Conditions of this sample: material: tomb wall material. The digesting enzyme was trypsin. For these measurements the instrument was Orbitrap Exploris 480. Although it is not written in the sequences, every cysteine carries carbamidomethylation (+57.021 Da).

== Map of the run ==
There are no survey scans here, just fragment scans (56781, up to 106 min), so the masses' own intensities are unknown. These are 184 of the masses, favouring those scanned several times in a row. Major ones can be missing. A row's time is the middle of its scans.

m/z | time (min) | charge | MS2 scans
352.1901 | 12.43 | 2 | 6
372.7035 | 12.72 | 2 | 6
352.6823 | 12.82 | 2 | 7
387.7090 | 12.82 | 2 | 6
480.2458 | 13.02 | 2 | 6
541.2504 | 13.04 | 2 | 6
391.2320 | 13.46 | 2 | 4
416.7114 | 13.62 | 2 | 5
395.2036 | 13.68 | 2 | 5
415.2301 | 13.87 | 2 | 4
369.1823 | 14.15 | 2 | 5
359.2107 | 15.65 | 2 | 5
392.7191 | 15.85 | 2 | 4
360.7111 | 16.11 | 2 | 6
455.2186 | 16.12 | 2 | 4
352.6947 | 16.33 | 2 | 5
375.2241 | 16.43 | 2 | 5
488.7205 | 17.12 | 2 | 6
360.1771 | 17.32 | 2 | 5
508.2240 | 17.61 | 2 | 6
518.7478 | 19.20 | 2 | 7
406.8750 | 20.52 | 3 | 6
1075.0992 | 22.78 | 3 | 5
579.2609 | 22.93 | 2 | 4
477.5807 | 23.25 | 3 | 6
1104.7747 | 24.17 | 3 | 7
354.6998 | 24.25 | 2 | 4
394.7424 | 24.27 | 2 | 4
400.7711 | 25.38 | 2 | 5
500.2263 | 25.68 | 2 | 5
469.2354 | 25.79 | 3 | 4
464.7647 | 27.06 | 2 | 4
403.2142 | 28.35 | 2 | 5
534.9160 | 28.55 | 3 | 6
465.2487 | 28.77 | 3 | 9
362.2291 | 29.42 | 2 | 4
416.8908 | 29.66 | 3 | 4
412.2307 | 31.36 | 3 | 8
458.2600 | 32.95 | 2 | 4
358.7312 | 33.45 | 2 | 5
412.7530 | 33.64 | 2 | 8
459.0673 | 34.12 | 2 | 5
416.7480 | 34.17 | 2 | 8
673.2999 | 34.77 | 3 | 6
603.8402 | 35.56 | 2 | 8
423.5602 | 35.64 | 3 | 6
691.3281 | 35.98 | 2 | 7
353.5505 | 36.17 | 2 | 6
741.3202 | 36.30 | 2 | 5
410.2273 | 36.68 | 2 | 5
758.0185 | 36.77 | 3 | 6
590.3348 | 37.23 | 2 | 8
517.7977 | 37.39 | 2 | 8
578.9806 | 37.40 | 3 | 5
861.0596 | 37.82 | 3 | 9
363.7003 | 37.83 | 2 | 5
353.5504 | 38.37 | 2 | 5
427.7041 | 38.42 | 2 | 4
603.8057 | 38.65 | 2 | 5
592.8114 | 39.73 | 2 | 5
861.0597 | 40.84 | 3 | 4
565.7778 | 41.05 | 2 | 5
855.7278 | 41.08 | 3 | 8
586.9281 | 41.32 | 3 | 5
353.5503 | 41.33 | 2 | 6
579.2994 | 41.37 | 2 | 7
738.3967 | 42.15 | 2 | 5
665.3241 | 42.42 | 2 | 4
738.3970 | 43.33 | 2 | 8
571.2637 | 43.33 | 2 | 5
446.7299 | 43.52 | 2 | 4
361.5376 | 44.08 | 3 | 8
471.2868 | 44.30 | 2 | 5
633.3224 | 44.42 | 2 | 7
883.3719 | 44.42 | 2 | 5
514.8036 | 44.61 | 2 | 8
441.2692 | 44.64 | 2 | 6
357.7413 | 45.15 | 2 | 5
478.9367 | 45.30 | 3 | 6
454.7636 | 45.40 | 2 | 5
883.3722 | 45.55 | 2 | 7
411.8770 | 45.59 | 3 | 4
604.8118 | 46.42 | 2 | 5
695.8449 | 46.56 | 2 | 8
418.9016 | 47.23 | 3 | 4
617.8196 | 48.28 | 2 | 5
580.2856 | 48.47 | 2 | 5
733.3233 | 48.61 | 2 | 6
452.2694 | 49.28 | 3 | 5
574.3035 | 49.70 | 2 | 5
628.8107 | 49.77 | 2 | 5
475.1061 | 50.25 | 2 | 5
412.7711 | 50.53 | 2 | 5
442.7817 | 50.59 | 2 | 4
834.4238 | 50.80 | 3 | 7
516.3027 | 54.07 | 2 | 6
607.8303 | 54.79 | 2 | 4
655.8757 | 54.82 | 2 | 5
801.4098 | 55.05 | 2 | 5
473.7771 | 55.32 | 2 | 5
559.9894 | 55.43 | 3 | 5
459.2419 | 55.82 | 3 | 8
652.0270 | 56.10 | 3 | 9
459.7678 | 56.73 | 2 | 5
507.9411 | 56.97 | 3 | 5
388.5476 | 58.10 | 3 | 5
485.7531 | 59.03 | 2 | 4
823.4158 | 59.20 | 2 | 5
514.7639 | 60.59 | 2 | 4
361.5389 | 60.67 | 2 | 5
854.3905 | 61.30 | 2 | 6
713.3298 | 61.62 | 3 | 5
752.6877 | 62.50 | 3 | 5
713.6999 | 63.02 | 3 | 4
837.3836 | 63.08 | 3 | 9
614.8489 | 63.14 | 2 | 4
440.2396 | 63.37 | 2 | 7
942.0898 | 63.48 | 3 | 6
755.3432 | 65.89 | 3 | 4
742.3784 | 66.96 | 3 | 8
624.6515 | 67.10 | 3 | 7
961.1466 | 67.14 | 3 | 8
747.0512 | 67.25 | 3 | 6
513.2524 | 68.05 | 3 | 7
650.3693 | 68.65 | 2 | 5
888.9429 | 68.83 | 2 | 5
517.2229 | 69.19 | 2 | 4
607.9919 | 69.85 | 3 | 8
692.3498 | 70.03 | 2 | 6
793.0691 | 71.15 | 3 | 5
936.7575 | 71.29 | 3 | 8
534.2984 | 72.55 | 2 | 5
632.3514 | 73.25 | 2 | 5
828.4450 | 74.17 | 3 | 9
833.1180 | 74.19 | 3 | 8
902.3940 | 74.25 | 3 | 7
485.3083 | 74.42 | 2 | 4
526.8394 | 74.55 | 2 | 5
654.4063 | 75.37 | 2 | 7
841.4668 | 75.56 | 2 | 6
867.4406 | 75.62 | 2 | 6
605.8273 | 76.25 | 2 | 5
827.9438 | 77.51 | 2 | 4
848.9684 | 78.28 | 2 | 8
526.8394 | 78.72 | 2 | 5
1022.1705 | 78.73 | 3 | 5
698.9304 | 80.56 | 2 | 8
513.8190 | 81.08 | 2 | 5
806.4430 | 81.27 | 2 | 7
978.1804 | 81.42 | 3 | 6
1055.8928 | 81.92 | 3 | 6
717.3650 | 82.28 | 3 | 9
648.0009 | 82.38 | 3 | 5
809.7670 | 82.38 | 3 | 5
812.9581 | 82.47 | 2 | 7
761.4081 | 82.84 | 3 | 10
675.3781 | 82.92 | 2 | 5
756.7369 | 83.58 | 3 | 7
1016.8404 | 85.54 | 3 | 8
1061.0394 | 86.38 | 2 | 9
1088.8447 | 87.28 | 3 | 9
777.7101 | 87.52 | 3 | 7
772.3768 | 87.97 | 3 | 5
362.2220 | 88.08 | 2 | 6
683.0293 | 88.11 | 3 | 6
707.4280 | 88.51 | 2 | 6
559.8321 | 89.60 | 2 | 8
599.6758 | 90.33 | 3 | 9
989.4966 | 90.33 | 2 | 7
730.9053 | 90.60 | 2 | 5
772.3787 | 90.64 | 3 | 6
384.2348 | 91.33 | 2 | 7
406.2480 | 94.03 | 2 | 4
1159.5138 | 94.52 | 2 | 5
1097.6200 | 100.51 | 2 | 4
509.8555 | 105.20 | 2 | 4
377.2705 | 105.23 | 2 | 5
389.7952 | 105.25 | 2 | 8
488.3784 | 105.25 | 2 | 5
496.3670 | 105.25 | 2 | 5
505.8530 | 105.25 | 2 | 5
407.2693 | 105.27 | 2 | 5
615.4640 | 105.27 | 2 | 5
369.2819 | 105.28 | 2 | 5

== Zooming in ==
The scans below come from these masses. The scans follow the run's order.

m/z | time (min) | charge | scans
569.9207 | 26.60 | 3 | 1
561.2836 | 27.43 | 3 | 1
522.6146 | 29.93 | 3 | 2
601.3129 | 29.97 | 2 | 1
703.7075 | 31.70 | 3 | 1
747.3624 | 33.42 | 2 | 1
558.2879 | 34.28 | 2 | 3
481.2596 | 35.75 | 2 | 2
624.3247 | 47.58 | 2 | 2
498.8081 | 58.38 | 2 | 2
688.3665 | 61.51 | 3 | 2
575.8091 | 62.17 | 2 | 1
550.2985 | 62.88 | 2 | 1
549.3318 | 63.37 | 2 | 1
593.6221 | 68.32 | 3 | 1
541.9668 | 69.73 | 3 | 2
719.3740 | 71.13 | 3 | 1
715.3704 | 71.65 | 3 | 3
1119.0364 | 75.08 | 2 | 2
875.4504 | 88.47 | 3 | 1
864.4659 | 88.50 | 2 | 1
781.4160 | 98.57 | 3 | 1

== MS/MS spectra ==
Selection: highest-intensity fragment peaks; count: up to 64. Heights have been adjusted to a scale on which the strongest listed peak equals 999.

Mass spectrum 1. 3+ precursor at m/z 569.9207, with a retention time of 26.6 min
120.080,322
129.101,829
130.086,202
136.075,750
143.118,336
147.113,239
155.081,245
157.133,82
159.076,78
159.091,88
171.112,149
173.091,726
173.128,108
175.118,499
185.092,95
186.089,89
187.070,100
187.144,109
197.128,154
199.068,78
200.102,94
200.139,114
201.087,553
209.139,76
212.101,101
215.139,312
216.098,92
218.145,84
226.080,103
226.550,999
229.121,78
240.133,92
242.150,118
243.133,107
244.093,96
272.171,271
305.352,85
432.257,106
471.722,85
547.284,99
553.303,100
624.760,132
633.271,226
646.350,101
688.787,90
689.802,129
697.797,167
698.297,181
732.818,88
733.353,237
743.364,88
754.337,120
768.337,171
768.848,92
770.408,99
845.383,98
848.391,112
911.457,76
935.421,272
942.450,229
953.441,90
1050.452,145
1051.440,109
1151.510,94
Best hit: AEIENTDSDWDREK (prob. 0.99)
Peaks accounted for: y1 +K = 147.113, y3 +RE = 432.257, y4 +D = 547.284, y6 +DW = 848.391, y7 +S = 935.421, y8 +D = 1050.452, y9 +T = 1151.510, y10++ +N = 633.271, y11++ +E = 697.797, y12++ +I = 754.337, b2 +AE = 201.087, y1-H2O = 129.101, y1-NH3 = 130.086, y10-NH3++ = 624.760, y11-H2O++ = 688.787, a2 = 173.091, W immonium = 159.091, y11++ isotope = 698.297

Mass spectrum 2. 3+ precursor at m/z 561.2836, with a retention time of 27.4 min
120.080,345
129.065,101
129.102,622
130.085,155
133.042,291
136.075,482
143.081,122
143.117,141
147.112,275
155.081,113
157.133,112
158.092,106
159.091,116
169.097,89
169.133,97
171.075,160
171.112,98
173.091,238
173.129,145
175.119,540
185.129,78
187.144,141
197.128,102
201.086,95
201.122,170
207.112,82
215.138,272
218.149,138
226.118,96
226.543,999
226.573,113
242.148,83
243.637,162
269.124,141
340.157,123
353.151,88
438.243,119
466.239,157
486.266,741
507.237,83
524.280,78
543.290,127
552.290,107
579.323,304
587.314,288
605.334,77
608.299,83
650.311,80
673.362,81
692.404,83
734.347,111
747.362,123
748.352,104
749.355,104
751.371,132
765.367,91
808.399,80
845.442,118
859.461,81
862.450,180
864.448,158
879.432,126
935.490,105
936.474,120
Best hit: ITNHILGDACTPGNAK (prob. 0.99)
Peaks accounted for: y1 +K = 147.112, y2 +A = 218.149, y5 +PGN = 486.266, y5++ = 243.637, y6 +T = 587.314, y14++ = 734.347, b2 +IT = 215.138, b4 +NH = 466.239, b5 +I = 579.323, b6 +L = 692.404, b8 +GD = 864.448, b9 +A = 935.490, y1-H2O = 129.102, y1-NH3 = 130.085, y2-NH3 = 201.122, b2-H2O = 197.128, a2 = 187.144, a4 = 438.243, internal PGN = 269.124, internal PGNA = 340.157, C(cam) immonium = 133.042

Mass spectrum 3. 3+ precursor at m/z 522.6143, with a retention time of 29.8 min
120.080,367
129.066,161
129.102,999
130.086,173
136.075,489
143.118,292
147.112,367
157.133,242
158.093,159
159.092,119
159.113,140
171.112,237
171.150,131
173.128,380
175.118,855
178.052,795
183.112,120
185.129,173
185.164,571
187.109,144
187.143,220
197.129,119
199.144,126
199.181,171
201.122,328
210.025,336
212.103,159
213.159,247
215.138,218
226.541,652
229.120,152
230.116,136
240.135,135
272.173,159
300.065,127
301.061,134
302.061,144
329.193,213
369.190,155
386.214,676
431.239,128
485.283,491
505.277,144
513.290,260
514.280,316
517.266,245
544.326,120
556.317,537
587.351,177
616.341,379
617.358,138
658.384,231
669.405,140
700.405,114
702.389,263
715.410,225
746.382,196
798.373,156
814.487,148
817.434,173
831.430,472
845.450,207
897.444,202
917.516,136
Best hit: EKPQEGEVLAVGPGR (prob. 0.99)
Peaks accounted for: y1 +R = 175.118, y3 +PG = 329.193, y4 +G = 386.214, y5 +V = 485.283, y6 +A = 556.317, y7 +L = 669.405, b7 = 798.373, b8 +V = 897.444, y1-NH3 = 158.093, y4-NH3 = 369.190, b2-H2O = 240.135, internal GPG = 212.103

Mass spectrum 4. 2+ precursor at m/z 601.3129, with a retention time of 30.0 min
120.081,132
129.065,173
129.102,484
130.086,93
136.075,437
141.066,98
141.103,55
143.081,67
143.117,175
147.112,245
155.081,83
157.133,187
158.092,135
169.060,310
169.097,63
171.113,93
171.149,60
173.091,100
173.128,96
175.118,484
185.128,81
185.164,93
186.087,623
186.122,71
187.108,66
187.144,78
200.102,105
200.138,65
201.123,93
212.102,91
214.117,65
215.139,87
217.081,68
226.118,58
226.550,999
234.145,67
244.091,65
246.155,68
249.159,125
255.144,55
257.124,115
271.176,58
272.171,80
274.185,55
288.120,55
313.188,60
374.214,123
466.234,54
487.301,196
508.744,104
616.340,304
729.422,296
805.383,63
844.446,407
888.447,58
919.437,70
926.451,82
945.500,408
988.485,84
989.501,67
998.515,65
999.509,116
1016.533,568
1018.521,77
Best hit: GQATDIEIQAR (prob. 0.99)
Peaks accounted for: y1 +R = 175.118, y2 +A = 246.155, y3 +Q = 374.214, y4 +I = 487.301, y5 +E = 616.340, y6 +I = 729.422, y7 +D = 844.446, y8 +T = 945.500, y9 +A = 1016.533, b2 +GQ = 186.087, b3 +A = 257.124, y9-H2O = 998.515, y9-NH3 = 999.509, b2-NH3 = 169.060, a2 = 158.092, internal AT-H2O = 155.081, internal AT = 173.091, internal QA = 200.102, internal TD = 217.081, internal ATD = 288.120, internal IQA = 313.188

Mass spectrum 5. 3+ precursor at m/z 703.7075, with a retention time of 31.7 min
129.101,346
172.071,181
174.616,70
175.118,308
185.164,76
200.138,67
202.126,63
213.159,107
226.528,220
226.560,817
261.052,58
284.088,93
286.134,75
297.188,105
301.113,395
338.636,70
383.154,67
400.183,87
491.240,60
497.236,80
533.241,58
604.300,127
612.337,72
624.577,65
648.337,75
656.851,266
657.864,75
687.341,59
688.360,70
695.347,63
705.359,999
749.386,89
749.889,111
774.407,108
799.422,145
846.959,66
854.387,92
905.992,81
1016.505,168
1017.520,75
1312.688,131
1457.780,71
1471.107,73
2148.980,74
Best hit: NGEVLVGQPAKNQAVTNVDR (prob. 0.90)
Peaks accounted for: y1 +R = 175.118, y5 = 604.300, y7 +AV = 774.407, y9 +NQ = 1016.505, y12 +PAK = 1312.688, y12++ = 656.851, y14++ +GQ = 749.386, b2 +NG = 172.071, b3 +E = 301.113, b4 +V = 400.183, b6 +LV = 612.337, y12-NH3++ = 648.337, y16-NH3++ = 846.959, b3-NH3 = 284.088, b4-NH3 = 383.154, b14-NH3++ = 695.347, internal PAK = 297.188, y14++ isotope = 749.889

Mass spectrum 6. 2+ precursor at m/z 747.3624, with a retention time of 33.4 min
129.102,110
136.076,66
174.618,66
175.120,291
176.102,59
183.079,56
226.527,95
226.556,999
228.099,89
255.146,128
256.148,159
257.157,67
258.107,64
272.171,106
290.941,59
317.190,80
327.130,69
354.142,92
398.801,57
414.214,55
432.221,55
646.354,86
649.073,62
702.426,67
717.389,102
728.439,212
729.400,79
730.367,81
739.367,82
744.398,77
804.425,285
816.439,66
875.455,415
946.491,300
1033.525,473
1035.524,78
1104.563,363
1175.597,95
Best hit: GSSSAASAASATIDAAR (prob. 0.99)
Peaks accounted for: y1 +R = 175.120, y3 +AA = 317.190, y4 +D = 432.221, y6 +TI = 646.354, y7 +A = 717.389, y8 +S = 804.425, y9 +A = 875.455, y10 +A = 946.491, y11 +S = 1033.525, y12 +A = 1104.563, y13 +A = 1175.597, y4-H2O = 414.214, internal DAA = 258.107

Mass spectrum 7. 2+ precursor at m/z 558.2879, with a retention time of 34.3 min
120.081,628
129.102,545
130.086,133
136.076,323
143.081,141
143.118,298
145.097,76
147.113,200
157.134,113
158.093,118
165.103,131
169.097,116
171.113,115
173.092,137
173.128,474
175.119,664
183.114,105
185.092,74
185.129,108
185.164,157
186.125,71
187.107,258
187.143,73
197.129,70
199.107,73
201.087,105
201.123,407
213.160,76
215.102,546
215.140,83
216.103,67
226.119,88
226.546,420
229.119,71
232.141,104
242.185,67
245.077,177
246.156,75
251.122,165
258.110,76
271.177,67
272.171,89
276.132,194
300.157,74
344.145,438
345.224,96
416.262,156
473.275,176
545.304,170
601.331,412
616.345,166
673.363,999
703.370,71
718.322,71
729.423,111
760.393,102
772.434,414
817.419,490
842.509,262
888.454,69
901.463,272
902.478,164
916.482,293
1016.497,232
Best hit: VDEVGGE[Methyl]ALGR (prob. 0.70)
Peaks accounted for: y1 +R = 175.119, y2 +G = 232.141, y3 +L = 345.224, y4 +A = 416.262, y6 +GE[Methyl] = 616.345, y7 +G = 673.363, y8 +V = 772.434, y9 +E = 901.463, y10 +D = 1016.497, b2 +VD = 215.102, b3 +E = 344.145, y1-NH3 = 158.093, y6-NH3++ = 300.157, a2 = 187.107, internal GGE[Methyl] = 258.110, b2 isotope = 216.103

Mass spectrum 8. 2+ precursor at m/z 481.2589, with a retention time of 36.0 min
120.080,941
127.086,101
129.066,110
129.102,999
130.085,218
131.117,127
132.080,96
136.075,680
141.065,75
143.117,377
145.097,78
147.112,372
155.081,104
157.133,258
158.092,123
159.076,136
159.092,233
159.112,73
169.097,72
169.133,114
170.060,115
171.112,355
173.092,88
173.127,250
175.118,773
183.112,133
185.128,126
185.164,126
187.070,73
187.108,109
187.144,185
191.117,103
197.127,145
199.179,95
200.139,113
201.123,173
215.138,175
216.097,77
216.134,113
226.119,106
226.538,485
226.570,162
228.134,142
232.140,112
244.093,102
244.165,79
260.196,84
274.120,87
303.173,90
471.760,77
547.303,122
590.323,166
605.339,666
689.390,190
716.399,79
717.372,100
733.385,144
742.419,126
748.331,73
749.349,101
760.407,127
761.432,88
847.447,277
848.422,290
Best hit: IGADPGYLR (prob. 0.95)
Peaks accounted for: y1 +R = 175.118, y5 = 605.339, y5++ = 303.173, y8 +GAD = 848.422, b2 +IG = 171.112, y1-NH3 = 158.092, a2 = 143.117, internal GAD = 244.093, Y immonium = 136.075

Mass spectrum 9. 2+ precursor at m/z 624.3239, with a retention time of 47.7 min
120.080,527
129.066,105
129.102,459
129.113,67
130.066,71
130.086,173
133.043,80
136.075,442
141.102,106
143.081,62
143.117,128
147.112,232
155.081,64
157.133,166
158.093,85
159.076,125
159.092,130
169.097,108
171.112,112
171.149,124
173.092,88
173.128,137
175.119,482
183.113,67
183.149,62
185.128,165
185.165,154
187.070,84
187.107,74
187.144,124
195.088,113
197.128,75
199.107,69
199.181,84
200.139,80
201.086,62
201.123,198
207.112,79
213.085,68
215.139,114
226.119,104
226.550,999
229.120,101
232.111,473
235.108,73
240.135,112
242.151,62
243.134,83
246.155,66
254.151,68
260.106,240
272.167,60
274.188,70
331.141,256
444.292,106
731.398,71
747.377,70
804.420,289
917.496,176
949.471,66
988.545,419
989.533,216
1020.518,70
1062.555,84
Best hit: CVALGSTDGLVR (prob. 0.99)
Peaks accounted for: y1 +R = 175.119, y2 +V = 274.188, y4 +GL = 444.292, y8 = 804.420, y9 +L = 917.496, y10 +A = 988.545, b2 +CV = 260.106, b3 +A = 331.141, y1-NH3 = 158.093, a1 = 133.043, a2 = 232.111, internal ALG = 242.151, R immonium = 129.113

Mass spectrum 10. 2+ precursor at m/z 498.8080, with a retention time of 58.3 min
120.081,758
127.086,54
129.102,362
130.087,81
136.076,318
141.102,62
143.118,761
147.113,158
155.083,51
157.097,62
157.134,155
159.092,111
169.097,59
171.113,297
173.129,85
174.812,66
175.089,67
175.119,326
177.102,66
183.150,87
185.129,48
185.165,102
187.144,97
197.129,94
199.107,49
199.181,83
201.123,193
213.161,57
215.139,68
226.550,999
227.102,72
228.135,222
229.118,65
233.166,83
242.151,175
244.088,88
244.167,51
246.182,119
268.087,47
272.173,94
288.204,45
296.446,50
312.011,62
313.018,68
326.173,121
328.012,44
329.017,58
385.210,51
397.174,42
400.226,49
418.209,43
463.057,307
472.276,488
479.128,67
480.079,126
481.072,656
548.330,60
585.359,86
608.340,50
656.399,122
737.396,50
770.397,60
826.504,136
Best hit: AVGLAIPEVK (prob. 0.99)
Peaks accounted for: y1 +K = 147.113, y2 +V = 246.182, y4 +PE = 472.276, y5 +I = 585.359, y6 +A = 656.399, y8 +GL = 826.504, b2 +AV = 171.113, b3 +G = 228.135, y1-H2O = 129.102, y1-NH3 = 130.087, a2 = 143.118, internal GLA = 242.151, internal PEV = 326.173

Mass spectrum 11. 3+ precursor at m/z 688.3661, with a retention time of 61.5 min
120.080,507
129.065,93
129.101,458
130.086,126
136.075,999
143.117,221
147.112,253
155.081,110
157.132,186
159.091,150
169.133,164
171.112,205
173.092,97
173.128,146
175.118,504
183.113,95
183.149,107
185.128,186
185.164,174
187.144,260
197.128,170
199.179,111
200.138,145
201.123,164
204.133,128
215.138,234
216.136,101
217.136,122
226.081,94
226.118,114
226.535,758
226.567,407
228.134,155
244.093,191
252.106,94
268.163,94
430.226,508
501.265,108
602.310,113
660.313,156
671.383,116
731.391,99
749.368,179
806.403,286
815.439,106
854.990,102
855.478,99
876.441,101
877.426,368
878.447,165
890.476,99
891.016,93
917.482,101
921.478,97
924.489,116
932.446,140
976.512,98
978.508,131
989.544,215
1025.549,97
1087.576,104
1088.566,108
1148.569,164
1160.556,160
Best hit: ENISKPVVGYVAGFTAPEGK (prob. 0.99)
Peaks accounted for: y1 +K = 147.112, y2 +G = 204.133, y4 +PE = 430.226, y5 +A = 501.265, y6 +T = 602.310, y7 +F = 749.368, y8 +G = 806.403, y9 +A = 877.426, y10 +V = 976.512, b2 +EN = 244.093, b10 = 1087.576, b14++ = 731.391, y1-H2O = 129.101, y1-NH3 = 130.086, b2-H2O = 226.081, b18-H2O++ = 921.478, internal VAG = 228.134, F immonium = 120.080, Y immonium = 136.075

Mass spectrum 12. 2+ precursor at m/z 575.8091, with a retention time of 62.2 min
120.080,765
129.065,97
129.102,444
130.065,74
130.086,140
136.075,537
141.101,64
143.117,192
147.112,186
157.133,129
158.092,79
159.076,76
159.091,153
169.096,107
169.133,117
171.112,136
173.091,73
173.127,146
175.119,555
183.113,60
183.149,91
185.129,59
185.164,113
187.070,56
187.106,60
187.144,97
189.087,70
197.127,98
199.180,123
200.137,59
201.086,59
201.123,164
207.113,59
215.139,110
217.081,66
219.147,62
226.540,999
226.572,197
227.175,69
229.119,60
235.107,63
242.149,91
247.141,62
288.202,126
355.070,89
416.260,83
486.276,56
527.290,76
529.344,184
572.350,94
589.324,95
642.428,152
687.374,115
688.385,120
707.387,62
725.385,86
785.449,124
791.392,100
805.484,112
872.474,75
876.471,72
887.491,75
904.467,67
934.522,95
Best hit: ESEYLLQLR (prob. 0.99)
Peaks accounted for: y1 +R = 175.119, y2 +L = 288.202, y3 +Q = 416.260, y4 +L = 529.344, y5 +L = 642.428, y6 +Y = 805.484, b2 +ES = 217.081, y1-NH3 = 158.092, a2 = 189.087, Y immonium = 136.075

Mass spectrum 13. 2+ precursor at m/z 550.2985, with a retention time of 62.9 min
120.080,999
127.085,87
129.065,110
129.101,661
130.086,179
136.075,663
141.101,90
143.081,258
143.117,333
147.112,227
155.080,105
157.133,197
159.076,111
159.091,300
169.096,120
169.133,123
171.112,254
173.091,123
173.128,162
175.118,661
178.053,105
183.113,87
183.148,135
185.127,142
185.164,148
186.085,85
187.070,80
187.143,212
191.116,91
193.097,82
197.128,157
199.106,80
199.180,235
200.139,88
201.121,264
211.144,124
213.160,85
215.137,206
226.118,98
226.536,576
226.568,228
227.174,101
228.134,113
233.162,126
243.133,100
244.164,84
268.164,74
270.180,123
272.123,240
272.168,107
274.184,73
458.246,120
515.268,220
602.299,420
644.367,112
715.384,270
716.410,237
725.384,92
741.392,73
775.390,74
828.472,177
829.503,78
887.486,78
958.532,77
Best hit: AAELLSGPWR (prob. 0.99)
Peaks accounted for: y1 +R = 175.118, y3 +PW = 458.246, y4 +G = 515.268, y5 +S = 602.299, y6 +L = 715.384, y7 +L = 828.472, b2 +AA = 143.081, b3 +E = 272.123, W immonium = 159.091

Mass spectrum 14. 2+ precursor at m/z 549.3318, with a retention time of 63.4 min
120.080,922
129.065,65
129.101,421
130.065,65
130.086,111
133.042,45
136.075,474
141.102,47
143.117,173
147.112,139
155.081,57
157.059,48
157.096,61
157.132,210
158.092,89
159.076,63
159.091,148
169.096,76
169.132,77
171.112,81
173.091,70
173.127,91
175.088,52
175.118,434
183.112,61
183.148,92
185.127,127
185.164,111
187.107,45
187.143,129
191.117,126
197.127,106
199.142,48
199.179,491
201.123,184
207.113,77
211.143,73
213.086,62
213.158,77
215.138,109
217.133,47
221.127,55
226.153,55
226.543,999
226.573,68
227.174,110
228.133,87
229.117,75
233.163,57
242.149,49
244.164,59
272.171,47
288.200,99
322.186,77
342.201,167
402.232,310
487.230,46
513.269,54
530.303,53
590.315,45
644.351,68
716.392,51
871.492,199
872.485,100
Best hit: LIDILQPTGK (prob. 0.75)
Peaks accounted for: y1 +K = 147.112, y4 +PTG = 402.232, y8 = 871.492, b2 +LI = 227.174, b3 +D = 342.201, y1-H2O = 129.101, y1-NH3 = 130.086, y2-NH3 = 187.107, y5-NH3 = 513.269, a2 = 199.179

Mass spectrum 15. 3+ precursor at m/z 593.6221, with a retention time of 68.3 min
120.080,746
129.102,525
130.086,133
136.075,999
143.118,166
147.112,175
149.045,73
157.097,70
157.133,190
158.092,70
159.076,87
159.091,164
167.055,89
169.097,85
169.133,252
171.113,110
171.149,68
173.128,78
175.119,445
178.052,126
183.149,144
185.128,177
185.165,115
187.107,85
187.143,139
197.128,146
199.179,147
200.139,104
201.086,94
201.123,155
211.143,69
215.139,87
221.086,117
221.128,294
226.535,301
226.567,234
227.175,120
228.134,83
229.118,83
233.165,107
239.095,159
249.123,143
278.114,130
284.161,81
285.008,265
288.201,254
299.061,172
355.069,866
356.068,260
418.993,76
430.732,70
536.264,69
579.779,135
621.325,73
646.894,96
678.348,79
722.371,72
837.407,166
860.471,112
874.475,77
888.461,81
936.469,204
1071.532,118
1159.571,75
Best hit: GGYFPVSPTDHFADLR (prob. 0.90)
Peaks accounted for: y1 +R = 175.119, y2 +L = 288.201, y5 +FAD = 621.325, y9 = 1071.532, y9++ = 536.264, y10++ +S = 579.779, b3 +GGY = 278.114, y1-NH3 = 158.092, internal PVS = 284.161, F immonium = 120.080, Y immonium = 136.075

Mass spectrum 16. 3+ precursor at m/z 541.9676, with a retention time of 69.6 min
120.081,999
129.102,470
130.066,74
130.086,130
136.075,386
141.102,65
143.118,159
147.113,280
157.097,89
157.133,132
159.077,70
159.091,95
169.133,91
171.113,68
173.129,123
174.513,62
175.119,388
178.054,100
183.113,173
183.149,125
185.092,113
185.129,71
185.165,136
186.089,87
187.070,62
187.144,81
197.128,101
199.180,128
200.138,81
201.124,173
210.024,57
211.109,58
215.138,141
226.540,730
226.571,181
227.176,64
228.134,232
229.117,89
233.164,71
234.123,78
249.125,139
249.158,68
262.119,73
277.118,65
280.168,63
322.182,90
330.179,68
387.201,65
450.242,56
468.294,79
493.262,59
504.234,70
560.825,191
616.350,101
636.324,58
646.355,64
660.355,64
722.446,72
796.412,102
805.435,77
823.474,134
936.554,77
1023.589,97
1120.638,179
Best hit: IN[Deamidated]FQPSLGNALHAIK (prob. 0.45); INFQ[Deamidated]PSLGNALHAIK (prob. 0.45)
Peaks accounted for, assuming the first: y1 +K = 147.113, y4 +HAI = 468.294, y8 = 823.474, y9 +L = 936.554, y10 +S = 1023.589, y11 +P = 1120.638, y11++ = 560.825, b2 +IN[Deamidated] = 229.117, y1-H2O = 129.102, y1-NH3 = 130.086, y12-NH3++ = 616.350, b2-H2O = 211.109, a2 = 201.124, F immonium = 120.081

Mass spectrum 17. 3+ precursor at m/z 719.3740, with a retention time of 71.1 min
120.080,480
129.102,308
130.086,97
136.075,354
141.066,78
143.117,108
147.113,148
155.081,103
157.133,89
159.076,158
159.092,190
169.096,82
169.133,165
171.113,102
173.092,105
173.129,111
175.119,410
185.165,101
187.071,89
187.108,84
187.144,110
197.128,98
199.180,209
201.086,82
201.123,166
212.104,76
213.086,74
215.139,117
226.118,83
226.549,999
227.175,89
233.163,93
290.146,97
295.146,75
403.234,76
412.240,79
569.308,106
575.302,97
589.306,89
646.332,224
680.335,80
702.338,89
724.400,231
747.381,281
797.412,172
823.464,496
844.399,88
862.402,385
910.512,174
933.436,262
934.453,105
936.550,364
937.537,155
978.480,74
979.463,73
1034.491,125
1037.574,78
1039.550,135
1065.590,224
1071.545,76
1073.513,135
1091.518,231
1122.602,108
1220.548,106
Best hit: not identified

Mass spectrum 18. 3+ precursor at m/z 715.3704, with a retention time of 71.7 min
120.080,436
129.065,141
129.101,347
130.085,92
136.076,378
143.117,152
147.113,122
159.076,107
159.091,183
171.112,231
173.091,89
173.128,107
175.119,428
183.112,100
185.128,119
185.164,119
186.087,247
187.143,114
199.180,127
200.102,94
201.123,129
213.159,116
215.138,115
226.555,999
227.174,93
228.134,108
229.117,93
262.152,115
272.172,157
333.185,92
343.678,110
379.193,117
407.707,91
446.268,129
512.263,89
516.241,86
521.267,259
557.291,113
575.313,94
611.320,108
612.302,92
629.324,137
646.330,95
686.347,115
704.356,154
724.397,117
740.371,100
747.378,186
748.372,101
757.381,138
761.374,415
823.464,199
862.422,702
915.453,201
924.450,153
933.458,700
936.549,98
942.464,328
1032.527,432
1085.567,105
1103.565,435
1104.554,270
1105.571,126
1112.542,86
Best hit: LLDRPEVIDGTADTGWLDR via the M+2 peak (prob. 0.95)
Peaks accounted for: y1 +R = 175.119, y5 = 646.330, y6 +T = 747.378, b2 +LL = 227.174, b6 = 724.397, b7 +V = 823.464, b8 +I = 936.549, b14-NH3++ = 740.371, a2 = 199.180, W immonium = 159.091

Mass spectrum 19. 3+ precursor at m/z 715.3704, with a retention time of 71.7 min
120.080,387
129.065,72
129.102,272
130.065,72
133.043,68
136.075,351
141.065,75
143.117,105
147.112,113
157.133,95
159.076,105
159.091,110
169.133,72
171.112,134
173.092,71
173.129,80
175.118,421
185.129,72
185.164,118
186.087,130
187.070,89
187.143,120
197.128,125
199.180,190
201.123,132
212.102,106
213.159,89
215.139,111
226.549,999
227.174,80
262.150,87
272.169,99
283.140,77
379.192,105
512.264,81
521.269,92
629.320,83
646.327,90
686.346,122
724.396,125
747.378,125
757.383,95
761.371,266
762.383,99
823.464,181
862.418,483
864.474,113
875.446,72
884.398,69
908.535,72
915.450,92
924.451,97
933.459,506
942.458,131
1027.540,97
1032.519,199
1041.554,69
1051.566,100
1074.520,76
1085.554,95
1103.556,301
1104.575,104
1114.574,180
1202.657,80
Best hit: LLDRPEVIDGTADTGWLDR via the M+2 peak (prob. 0.99)
Peaks accounted for: y1 +R = 175.118, y5 = 646.327, y6 +T = 747.378, y7 +D = 862.418, b2 +LL = 227.174, b6 = 724.396, b7 +V = 823.464, b9 +ID = 1051.566, a2 = 199.180, W immonium = 159.091

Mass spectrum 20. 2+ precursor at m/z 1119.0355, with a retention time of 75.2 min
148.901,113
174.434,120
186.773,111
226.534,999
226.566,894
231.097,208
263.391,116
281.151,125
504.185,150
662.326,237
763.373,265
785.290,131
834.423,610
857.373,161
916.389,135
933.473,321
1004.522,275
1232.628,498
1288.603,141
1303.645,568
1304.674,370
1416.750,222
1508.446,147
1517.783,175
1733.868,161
Best hit: SGETEDTTIADLAVATGCGQIK (prob. 0.90)
Peaks accounted for: y6 = 662.326, y7 +T = 763.373, y8 +A = 834.423, y9 +V = 933.473, y10 +A = 1004.522, y12 +DL = 1232.628, y13 +A = 1303.645, y14 +I = 1416.750, y15 +T = 1517.783, y17 +DT = 1733.868, b5 = 504.185, b9-H2O = 916.389, internal ET = 231.097

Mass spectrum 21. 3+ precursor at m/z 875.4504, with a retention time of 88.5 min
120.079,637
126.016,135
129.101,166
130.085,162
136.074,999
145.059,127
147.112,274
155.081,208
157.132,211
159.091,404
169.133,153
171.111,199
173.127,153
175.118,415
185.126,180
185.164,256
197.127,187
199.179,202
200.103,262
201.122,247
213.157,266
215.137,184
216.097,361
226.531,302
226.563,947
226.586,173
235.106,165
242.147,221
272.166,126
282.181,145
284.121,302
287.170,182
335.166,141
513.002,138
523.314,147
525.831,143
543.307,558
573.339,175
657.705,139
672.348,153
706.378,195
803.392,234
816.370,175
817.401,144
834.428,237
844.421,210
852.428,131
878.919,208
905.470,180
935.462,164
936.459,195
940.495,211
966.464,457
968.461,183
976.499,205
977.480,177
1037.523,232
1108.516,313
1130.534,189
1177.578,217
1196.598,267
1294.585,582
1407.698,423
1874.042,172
Best hit: SGAVDAVTTDNVILAGYAAQYPGELK via the M+1 peak (prob. 0.90)
Peaks accounted for: y1 +K = 147.112, y5 = 543.307, y6 +Y = 706.378, y7 +Q = 834.428, y8 +A = 905.470, y9 +A = 976.499, y11 +GY = 1196.598, b2 +SG = 145.059, b3 +A = 216.097, b12 = 1130.534, y1-H2O = 129.101, y1-NH3 = 130.085, y7-NH3 = 817.401, internal LAG = 242.147, internal PGE = 284.121, Y immonium = 136.074

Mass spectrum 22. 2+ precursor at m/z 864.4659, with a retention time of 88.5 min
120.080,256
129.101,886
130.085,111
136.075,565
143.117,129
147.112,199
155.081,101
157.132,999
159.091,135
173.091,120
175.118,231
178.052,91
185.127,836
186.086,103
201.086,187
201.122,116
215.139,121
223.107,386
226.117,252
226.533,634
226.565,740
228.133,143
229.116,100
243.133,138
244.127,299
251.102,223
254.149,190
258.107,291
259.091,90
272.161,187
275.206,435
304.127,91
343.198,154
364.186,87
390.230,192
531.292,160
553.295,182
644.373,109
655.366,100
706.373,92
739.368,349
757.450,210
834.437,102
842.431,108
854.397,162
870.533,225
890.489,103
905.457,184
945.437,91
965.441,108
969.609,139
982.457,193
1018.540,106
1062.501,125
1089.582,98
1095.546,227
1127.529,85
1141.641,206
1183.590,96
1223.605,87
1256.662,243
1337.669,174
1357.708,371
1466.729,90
Best hit: AEGLTDGDVLLLENIR (prob. 0.99)
Peaks accounted for: y1 +R = 175.118, y4 +ENI = 531.292, y5 +L = 644.373, y6 +L = 757.450, y7 +L = 870.533, y8 +V = 969.609, y10 +GD = 1141.641, y11 +D = 1256.662, y12 +T = 1357.708, b2 +AE = 201.086, b3 +G = 258.107, a2 = 173.091

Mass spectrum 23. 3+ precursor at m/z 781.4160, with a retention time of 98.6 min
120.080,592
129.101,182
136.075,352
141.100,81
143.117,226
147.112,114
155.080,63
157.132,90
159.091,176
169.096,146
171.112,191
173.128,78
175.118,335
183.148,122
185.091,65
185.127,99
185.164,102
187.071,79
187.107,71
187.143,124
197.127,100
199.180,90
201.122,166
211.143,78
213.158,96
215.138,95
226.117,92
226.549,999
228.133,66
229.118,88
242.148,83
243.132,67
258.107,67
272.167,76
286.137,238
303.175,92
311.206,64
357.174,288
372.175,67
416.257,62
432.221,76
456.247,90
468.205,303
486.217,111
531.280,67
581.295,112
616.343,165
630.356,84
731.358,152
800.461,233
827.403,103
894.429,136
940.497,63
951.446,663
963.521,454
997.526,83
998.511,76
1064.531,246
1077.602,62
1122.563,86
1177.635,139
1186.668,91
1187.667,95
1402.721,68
Best hit: AVDAVLEEIGPALIGYDAIEQR (prob. 0.99)
Peaks accounted for: y1 +R = 175.118, y2 +Q = 303.175, y3 +E = 432.221, y5 +AI = 616.343, y6 +D = 731.358, y7 +Y = 894.429, y8 +G = 951.446, y9 +I = 1064.531, y10 +L = 1177.635, y13 +GPA = 1402.721, b2 +AV = 171.112, b3 +D = 286.137, b4 +A = 357.174, b5 +V = 456.247, b8 +LEE = 827.403, b9 +I = 940.497, b10 +G = 997.526, a2 = 143.117, internal GPA = 226.117, internal LEE = 372.175, Y immonium = 136.075

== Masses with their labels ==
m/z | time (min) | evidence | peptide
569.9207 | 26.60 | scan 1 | AEIENTDSDWDREK
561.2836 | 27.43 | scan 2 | ITNHILGDACTPGNAK
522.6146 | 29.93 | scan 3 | EKPQEGEVLAVGPGR
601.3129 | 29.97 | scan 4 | GQATDIEIQAR
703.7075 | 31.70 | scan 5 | NGEVLVGQPAKNQAVTNVDR
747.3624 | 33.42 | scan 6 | GSSSAASAASATIDAAR
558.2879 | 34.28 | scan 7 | VDEVGGE[Methyl]ALGR (uncertain)
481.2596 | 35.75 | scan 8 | IGADPGYLR
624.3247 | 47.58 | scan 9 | CVALGSTDGLVR
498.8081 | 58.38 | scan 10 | AVGLAIPEVK
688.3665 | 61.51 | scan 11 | ENISKPVVGYVAGFTAPEGK
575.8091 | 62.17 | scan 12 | ESEYLLQLR
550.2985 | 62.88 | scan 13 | AAELLSGPWR
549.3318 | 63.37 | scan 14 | LIDILQPTGK (uncertain)
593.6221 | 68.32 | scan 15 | GGYFPVSPTDHFADLR
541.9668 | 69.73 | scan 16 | IN[Deamidated]FQPSLGNALHAIK (uncertain)
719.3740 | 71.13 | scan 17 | unknown
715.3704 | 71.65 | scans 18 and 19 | LLDRPEVIDGTADTGWLDR via the M+2 peak
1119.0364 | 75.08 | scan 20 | SGETEDTTIADLAVATGCGQIK
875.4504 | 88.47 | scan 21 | SGAVDAVTTDNVILAGYAAQYPGELK via the M+1 peak
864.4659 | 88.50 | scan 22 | AEGLTDGDVLLLENIR
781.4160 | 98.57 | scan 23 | AVDAVLEEIGPALIGYDAIEQR